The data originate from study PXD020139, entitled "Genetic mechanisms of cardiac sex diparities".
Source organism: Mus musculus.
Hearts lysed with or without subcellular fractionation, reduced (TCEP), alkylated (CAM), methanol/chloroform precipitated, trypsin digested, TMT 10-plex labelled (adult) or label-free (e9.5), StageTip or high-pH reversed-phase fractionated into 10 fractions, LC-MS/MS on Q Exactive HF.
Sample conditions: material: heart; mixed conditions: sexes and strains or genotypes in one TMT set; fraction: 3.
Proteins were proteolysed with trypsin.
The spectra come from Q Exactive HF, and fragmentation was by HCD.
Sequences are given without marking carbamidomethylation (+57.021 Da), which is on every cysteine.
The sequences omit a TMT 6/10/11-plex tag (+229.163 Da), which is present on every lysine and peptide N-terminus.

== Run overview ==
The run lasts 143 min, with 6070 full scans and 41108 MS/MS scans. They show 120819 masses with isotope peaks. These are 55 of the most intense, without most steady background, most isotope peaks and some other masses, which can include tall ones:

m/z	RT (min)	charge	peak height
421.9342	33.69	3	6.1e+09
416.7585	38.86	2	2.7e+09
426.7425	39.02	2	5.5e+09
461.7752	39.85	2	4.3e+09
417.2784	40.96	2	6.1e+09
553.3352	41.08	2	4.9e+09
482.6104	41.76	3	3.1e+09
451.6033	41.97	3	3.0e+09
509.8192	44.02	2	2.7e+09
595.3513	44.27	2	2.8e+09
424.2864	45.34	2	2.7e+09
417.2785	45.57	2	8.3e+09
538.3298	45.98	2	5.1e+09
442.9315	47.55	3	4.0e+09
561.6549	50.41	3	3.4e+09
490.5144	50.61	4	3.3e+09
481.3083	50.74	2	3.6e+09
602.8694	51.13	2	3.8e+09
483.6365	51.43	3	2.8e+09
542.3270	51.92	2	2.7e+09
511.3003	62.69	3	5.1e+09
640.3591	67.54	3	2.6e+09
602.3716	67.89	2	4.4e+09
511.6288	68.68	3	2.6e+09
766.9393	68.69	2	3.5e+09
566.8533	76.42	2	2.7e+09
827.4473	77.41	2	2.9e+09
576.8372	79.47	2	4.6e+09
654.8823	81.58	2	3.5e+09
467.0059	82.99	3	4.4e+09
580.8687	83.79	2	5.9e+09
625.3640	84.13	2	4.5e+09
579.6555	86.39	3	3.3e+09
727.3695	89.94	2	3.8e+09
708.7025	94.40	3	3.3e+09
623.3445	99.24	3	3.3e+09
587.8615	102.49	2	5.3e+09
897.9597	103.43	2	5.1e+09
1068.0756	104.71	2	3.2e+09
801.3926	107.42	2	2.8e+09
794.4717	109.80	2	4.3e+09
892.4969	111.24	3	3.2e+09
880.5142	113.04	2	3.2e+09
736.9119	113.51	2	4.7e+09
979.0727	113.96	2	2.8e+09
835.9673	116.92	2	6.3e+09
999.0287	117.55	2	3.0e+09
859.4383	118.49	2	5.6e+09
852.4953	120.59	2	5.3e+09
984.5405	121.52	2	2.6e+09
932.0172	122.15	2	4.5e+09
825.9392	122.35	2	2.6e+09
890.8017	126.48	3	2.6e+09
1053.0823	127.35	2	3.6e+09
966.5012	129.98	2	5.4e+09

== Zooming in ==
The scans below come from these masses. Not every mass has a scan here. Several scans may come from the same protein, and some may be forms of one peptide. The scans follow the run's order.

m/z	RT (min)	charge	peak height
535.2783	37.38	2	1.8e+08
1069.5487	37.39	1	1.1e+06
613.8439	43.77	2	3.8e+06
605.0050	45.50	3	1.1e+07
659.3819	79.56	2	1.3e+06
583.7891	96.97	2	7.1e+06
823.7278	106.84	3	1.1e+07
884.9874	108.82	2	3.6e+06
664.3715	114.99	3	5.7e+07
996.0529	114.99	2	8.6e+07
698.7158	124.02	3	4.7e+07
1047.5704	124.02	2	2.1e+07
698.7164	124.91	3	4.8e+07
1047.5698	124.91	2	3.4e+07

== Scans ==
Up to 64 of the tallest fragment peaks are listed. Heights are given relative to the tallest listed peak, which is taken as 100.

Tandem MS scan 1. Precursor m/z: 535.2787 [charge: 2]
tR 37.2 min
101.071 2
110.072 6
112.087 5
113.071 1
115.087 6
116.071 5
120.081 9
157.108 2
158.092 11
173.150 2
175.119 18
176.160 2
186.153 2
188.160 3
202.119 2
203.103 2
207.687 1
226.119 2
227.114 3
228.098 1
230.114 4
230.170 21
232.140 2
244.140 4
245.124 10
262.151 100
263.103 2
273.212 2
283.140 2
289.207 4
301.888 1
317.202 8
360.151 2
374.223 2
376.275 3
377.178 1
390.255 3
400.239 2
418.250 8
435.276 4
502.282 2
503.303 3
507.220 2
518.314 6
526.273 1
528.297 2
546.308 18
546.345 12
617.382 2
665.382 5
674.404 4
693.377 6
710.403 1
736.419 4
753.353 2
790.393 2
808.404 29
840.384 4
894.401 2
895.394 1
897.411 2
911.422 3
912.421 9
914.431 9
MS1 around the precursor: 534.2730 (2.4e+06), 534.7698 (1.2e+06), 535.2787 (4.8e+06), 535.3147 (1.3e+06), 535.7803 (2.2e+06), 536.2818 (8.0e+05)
First choice: STQFDSR
Certainty: 0.99
Source protein: Titin (Ttn, A2ASS6)
Peak labels:
ion	m/z
immonium Q	101.071
immonium R-NH3	112.087
immonium F	120.081
y1-H2O	157.108
y1-NH3	158.092
y1	175.119
TQ-CO internal	202.119
TQ internal	230.114
whole tag	230.170
y2-H2O	244.140
y2-NH3	245.124
y2	262.151
FD internal	263.103
a1	289.207
b1	317.202
y3-NH3	360.151
y3	377.178
a2	390.255
b2-H2O	400.239
b2	418.250
y4-NH3	507.220
a3	518.314
p-H2O^2+	526.273
b3-H2O	528.297
b3	546.308
a4	665.382
b4	693.377
y6	753.353
b5-H2O	790.393
b5	808.404

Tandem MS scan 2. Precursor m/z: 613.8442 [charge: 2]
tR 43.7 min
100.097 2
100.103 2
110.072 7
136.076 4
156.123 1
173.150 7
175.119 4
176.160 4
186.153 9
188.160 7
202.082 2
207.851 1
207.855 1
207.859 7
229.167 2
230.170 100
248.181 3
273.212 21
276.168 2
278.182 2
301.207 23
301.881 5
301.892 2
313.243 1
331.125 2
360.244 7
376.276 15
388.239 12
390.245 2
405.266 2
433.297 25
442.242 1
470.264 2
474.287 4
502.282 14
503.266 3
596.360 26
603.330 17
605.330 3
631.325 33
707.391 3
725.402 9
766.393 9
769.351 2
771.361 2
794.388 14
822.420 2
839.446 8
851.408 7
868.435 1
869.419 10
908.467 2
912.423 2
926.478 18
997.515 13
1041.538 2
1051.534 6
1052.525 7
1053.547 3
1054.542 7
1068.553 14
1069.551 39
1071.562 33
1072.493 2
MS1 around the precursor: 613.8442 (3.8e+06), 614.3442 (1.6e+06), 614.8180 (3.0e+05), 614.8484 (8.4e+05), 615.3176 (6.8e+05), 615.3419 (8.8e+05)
First choice: ASNEYGK
Certainty: 0.99
Source protein: Titin (Ttn, A2ASS6)
Peak labels:
ion	m/z
immonium Y	136.076
SN internal	202.082
whole tag	230.170
a1	273.212
b1	301.207
SNE internal	331.125
a2	360.244
y1	376.276
b2	388.239
y2	433.297
a3	474.287
b3	502.282
y3	596.360
a4	603.330
p-NH3^2+	605.330
b4	631.325
y4-H2O	707.391
y4	725.402
a5	766.393
b5	794.388
y5-NH3	822.420
y5	839.446
b6	851.408
y6-H2O	908.467
y6	926.478

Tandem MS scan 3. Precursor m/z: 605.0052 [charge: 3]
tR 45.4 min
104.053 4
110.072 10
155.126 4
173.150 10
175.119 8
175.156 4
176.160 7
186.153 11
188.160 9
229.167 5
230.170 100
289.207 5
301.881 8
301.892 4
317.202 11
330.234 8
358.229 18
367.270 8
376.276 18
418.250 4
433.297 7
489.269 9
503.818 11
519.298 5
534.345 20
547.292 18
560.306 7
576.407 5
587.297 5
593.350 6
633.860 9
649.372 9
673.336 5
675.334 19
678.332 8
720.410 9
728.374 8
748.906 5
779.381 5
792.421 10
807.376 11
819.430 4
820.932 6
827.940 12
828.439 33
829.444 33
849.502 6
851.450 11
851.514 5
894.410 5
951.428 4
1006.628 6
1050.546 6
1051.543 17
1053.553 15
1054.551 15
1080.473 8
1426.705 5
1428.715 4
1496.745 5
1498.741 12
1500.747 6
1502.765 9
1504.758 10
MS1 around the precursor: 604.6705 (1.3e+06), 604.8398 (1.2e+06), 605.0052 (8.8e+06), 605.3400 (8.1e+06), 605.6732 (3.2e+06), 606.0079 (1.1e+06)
First choice: STEMESGEKK
Certainty: 0.99
Source protein: Titin (Ttn, A2ASS6)
Peak labels:
ion	m/z
immonium M	104.053
whole tag	230.170
a1	289.207
b1	317.202
y2^2+	367.270
y1	376.276
b2	418.250
y5^2+	503.818
a3	519.298
b3	547.292
y7^2+	633.860
b4	678.332
y9^2+	748.906
a5	779.381
b5	807.376
b6	894.410
b7	951.428
y5	1006.628
b8	1080.473
Likely also present: QMADTGK/2 at m/z 604.84, with y2 433.297, b2 489.269, y3 534.345, b3 560.306, y4 649.372, b4 675.334, y5 720.410, y6 851.450

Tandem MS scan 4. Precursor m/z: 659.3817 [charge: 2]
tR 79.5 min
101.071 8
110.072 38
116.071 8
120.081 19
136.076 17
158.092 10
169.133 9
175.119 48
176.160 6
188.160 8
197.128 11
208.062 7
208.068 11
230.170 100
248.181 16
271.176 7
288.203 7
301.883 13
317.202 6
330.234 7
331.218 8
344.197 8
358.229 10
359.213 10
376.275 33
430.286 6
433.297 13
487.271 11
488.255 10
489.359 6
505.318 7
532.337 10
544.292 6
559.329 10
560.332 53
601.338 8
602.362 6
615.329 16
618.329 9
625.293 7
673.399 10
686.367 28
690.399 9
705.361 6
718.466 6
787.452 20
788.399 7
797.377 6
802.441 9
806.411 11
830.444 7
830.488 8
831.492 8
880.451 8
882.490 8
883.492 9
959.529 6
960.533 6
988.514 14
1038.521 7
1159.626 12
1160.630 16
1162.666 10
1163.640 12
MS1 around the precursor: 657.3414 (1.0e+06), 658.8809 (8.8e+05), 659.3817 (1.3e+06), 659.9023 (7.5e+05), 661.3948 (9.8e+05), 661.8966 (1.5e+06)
First choice: QEGAAPVFIR picked at isotope +1
Certainty: 0.99
Source protein: Titin (Ttn, A2ASS6)
Peak labels:
ion	m/z
immonium Q	101.071
immonium F	120.081
y1-NH3	158.092
y1	175.119
whole tag	230.170
y2-NH3	271.176
y2	288.203
a1	330.234
PVF internal	344.197
b1	358.229
b2	487.271
b3	544.292
b4	615.329
b5	686.367
y8	830.488
y8 13C	831.492
b7	882.490
b7 13C	883.492
y9	959.529
y9 13C	960.533

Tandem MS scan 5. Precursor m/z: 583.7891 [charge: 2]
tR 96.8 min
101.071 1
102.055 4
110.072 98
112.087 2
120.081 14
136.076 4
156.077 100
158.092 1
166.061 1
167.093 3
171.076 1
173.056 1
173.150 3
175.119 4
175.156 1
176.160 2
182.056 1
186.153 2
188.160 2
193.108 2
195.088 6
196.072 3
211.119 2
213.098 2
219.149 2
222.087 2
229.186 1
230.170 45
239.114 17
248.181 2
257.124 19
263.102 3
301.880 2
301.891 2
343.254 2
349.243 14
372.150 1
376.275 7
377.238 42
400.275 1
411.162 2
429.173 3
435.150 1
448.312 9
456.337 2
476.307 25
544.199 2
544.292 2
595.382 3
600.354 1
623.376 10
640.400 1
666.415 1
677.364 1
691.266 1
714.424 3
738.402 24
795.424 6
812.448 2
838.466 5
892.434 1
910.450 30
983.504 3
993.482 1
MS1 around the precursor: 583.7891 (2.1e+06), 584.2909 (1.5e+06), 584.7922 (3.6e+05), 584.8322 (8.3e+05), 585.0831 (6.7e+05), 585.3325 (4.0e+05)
First choice: FVFDGDTH
Certainty: 0.99
Source protein: Titin (Ttn, A2ASS6)
Peak labels:
ion	m/z
immonium H	110.072
immonium F	120.081
y1	156.077
DG internal	173.056
whole tag	230.170
y2-H2O	239.114
y2	257.124
FD internal	263.102
a1	349.243
y3	372.150
b1	377.238
y4-H2O	411.162
y4	429.173
FDGD internal	435.150
a2	448.312
b2	476.307
y5	544.199
a3	595.382
b3	623.376
y6	691.266
b4	738.402
b5	795.424
b6-H2O	892.434
b6	910.450
b7-H2O	993.482

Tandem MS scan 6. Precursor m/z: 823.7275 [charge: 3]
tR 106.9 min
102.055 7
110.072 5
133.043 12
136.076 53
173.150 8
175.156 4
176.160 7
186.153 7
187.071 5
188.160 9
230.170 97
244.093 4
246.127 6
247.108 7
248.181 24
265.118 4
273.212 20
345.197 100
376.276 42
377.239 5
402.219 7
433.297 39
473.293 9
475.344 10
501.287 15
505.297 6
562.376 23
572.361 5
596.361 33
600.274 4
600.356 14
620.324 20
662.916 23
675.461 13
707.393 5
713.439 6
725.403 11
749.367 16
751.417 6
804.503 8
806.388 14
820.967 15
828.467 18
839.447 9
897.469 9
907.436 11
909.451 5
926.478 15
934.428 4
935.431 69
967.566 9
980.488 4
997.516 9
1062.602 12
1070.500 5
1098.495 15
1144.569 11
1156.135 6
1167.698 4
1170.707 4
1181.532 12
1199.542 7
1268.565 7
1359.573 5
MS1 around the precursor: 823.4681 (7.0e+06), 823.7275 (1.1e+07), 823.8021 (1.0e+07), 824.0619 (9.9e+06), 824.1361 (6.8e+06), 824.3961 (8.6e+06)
Relative to scan 2, the neutral mass is about 1242.49 Da heavier. Recurring here: scan 2's y1, y2, y3, y4, y5 and y6.
First choice: FQDEGEYTCLASNEYGK
Certainty: 0.99
Source protein: Titin (Ttn, A2ASS6)
Peak labels:
ion	m/z
immonium E	102.055
immonium C(cam)	133.043
immonium Y	136.076
EG internal	187.071
whole tag	230.170
QD internal	244.093
YT-H2O internal	247.108
YT internal	265.118
y1	376.276
b1	377.239
y2	433.297
b2	505.297
y3	596.361
b3	620.324
y4-H2O	707.393
y4	725.403
b4	749.367
b5	806.388
y5	839.447
a6	907.436
y6-NH3	909.451
y6	926.478
b6	935.431
y7-NH3	980.488
y7	997.516
a7	1070.500
b7	1098.495
b8-H2O	1181.532
b8	1199.542
b9	1359.573

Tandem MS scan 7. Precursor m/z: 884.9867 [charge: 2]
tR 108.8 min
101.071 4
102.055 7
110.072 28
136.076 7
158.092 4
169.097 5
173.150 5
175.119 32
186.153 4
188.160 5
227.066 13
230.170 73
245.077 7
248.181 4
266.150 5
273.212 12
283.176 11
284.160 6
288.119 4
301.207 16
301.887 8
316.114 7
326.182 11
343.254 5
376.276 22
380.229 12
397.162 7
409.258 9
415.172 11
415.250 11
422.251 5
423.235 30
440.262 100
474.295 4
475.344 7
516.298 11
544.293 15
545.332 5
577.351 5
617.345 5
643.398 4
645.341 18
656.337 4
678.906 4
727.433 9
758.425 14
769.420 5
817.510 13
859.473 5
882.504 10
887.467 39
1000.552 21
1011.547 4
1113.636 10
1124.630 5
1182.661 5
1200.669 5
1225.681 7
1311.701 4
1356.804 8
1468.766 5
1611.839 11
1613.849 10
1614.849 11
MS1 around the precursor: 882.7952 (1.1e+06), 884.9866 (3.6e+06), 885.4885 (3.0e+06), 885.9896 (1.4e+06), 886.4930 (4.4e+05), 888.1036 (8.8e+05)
First choice: ANETLELLSEPPAR
Certainty: 0.99
Source protein: Titin (Ttn, A2ASS6)
Peak labels:
ion	m/z
immonium E	102.055
y1-NH3	158.092
PA internal	169.097
y1	175.119
whole tag	230.170
PPA internal	266.150
a1	273.212
b1	301.207
y3-NH3	326.182
b2	415.250
y4-H2O	422.251
y4-NH3	423.235
y4	440.262
a3	516.298
b3	544.293
a4	617.345
b4	645.341
y6	656.337
b5	758.425
y7	769.420
a6	859.473
y8	882.504
b6	887.467
b7	1000.552
y9	1011.547
b8	1113.636
y10	1124.630
b9-H2O	1182.661
b9	1200.669
y11	1225.681
b10-H2O	1311.701
y13	1468.766

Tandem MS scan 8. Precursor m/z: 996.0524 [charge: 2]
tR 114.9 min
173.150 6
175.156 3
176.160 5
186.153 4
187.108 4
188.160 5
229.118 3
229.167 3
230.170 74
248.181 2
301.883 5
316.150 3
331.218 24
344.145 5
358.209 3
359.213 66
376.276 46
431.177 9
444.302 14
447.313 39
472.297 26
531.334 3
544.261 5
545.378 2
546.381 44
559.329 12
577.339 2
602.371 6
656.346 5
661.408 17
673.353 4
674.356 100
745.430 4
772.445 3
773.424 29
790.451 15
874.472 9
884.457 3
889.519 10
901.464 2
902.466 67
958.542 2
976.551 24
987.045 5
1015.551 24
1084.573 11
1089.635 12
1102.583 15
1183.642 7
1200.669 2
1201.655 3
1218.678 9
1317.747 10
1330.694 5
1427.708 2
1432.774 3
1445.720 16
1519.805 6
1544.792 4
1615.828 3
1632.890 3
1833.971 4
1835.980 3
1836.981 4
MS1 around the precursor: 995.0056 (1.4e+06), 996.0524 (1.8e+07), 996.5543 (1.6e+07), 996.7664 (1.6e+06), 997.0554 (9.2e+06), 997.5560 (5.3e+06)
First choice: EISDVEISVEDVAK
Certainty: 0.99
Source protein: Titin (Ttn, A2ASS6)
Peak labels:
ion	m/z
SV internal	187.108
VE internal	229.118
whole tag	230.170
ISD internal	316.150
a1	331.218
DVE internal	344.145
b1	359.213
y1	376.276
SDVE internal	431.177
a2	444.302
y2	447.313
b2	472.297
a3	531.334
y3	546.381
b3	559.329
b4-H2O	656.346
y4	661.408
b4	674.356
a5	745.430
y5-H2O	772.445
b5	773.424
y5	790.451
a6	874.472
b6-H2O	884.457
y6	889.519
b6	902.466
y7-H2O	958.542
y7	976.551
p-H2O^2+	987.045
b7	1015.551
b8-H2O	1084.573
y8	1089.635
b8	1102.583
b9-H2O	1183.642
y9-H2O	1200.669
b9	1201.655
y9	1218.678
y10	1317.747
b10	1330.694
b11-H2O	1427.708
y11	1432.774
b11	1445.720
y12	1519.805
b12	1544.792
b13	1615.828
y13	1632.890

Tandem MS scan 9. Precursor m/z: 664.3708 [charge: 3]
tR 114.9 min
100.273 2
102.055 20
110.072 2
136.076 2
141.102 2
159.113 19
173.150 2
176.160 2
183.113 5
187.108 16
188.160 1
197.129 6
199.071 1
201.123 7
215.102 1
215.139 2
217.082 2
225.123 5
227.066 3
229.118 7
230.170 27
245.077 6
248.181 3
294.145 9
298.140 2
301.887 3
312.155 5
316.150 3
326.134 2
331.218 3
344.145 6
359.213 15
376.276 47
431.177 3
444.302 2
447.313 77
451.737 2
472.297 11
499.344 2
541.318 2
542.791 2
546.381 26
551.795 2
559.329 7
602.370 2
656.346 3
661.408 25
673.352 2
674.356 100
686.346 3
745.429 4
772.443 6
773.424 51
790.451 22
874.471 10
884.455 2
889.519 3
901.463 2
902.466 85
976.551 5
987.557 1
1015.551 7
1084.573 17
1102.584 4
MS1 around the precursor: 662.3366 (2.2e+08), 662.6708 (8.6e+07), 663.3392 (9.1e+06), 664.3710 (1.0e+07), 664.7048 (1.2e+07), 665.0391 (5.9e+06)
The same neutral mass as scan 8, in a different charge state and at about the same time. Shared peaks include scan 8's b8, y1, y2, y3, y4, y5, y6 and y7.
First choice: EISDVEISVEDVAK
Certainty: 0.99
Source protein: Titin (Ttn, A2ASS6)
Peak labels:
ion	m/z
immonium E	102.055
SV-CO internal	159.113
IS-H2O internal	183.113
SV internal	187.108
IS internal	201.123
DV internal	215.102
ED-CO internal	217.082
ED-H2O internal	227.066
VE internal	229.118
whole tag	230.170
ED internal	245.077
ISD-H2O internal	298.140
ISD internal	316.150
DVE-H2O internal	326.134
a1	331.218
DVE internal	344.145
b1	359.213
y1	376.276
SDVE internal	431.177
a2	444.302
y2	447.313
b2	472.297
b3-H2O	541.318
y3	546.381
b3	559.329
b4-H2O	656.346
y4	661.408
b4	674.356
a5	745.429
y5-H2O	772.443
b5	773.424
y5	790.451
a6	874.471
b6-H2O	884.455
y6	889.519
b6	902.466
y7	976.551
a7	987.557
b7	1015.551
b8-H2O	1084.573
b8	1102.584

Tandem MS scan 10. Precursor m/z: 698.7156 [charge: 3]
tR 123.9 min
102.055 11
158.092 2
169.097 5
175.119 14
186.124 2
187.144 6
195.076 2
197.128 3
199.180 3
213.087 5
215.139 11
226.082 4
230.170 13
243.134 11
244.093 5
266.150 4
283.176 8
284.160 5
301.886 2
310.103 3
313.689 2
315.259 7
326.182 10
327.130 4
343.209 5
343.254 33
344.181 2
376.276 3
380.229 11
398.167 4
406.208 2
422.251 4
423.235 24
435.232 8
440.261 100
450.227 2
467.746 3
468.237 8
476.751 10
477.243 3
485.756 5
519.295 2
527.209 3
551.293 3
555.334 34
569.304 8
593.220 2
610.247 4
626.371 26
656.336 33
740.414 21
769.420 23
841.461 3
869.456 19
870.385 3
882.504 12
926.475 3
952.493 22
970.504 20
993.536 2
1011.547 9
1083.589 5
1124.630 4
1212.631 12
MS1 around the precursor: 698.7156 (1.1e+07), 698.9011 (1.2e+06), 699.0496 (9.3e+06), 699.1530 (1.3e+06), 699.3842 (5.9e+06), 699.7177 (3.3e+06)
Compared with scan 7, this peptide measures about 325.17 Da heavier. Shared peaks include that scan's y1, y4, y6, y7, y8, y9 and y10. Moved by the same mass: scan 7's b1 to 626.371 (b4 here), b2 to 740.414 (b5 here), b3 to 869.456 (b6 here), b4 to 970.504 (b7 here), b5 to 1083.589 (b8 here).
First choice: LPN[Deamidated]ANETLELLSEPPAR
Certainty: 0.98
Source protein: Titin (Ttn, A2ASS6)
Peak labels:
ion	m/z
immonium E	102.055
y1-NH3	158.092
PA internal	169.097
y1	175.119
TL-CO internal	187.144
TL-H2O internal	197.128
PN[Deamidated] internal	213.087
TL internal	215.139
NE-H2O internal	226.082
whole tag	230.170
LE internal	243.134
NE internal	244.093
PPA internal	266.150
a1	315.259
y3-NH3	326.182
y3	343.209
b1	343.254
ETL internal	344.181
PN[Deamidated]AN internal	398.167
y4-H2O	422.251
y4-NH3	423.235
y4	440.261
PN[Deamidated]ANE internal	527.209
y5-H2O	551.293
b3	555.334
y5	569.304
b4	626.371
y6	656.336
b5	740.414
y7	769.420
a6	841.461
b6	869.456
y8	882.504
b7-H2O	952.493
b7	970.504
y9-H2O	993.536
y9	1011.547
b8	1083.589
y10	1124.630
b9	1212.631

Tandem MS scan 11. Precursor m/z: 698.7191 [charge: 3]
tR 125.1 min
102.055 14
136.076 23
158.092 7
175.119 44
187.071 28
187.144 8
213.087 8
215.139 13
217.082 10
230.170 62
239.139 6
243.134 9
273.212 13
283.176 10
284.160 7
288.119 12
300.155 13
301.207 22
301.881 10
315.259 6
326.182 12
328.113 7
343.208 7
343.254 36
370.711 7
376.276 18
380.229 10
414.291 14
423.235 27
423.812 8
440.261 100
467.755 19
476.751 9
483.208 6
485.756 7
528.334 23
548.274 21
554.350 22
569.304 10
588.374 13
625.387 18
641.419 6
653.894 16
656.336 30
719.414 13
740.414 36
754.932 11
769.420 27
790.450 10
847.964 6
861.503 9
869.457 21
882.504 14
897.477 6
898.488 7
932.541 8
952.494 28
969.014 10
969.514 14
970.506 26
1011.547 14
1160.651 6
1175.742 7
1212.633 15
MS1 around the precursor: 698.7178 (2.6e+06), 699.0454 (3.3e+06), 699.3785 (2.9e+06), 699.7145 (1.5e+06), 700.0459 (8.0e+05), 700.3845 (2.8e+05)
Same precursor as scan 10. A modification may sit on another residue here, which would move the fragments between the two sites. Shared peaks include scan 10's y1, y3, y4, y5, y6, y7, y8 and y9.
First choice: LPNAN[Deamidated]ETLELLSEPPAR
Certainty: 0.90
Source protein: Titin (Ttn, A2ASS6)
Peak labels:
ion	m/z
immonium E	102.055
y1-NH3	158.092
y1	175.119
AN[Deamidated] internal	187.071
TL-CO internal	187.144
TL internal	215.139
SE internal	217.082
whole tag	230.170
LE internal	243.134
a1	315.259
y3-NH3	326.182
y3	343.208
b1	343.254
y4-NH3	423.235
y4	440.261
b3	554.350
y5	569.304
b4	625.387
y6	656.336
b5	740.414
y7	769.420
b6	869.457
y8	882.504
b7-H2O	952.494
b7	970.506
y9	1011.547
b9	1212.633

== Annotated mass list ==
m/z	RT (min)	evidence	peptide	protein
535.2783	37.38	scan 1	STQFDSR	Ttn
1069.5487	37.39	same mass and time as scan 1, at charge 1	STQFDSR	Ttn
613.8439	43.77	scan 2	ASNEYGK	Ttn
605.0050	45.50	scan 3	STEMESGEKK	Ttn
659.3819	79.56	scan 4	QEGAAPVFIR picked at isotope +1	Ttn
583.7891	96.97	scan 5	FVFDGDTH	Ttn
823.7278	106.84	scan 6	FQDEGEYTCLASNEYGK	Ttn
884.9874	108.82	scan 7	ANETLELLSEPPAR	Ttn
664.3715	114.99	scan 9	EISDVEISVEDVAK	Ttn
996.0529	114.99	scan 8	EISDVEISVEDVAK	Ttn
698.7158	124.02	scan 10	LPN[Deamidated]ANETLELLSEPPAR	Ttn
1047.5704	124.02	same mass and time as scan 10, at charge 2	LPN[Deamidated]ANETLELLSEPPAR	Ttn
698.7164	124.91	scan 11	LPNAN[Deamidated]ETLELLSEPPAR	Ttn
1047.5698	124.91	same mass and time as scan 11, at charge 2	LPNAN[Deamidated]ETLELLSEPPAR	Ttn

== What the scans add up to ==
- Scans 1, 2, 3, 4, 5, 6, 7, 8, 9, 10 and 11: 9 peptides of Titin (Ttn, A2ASS6). These scans cover residues 3480-3527, 3557-3564, 3573-3589 and 3605-3614 of its 35213 residues.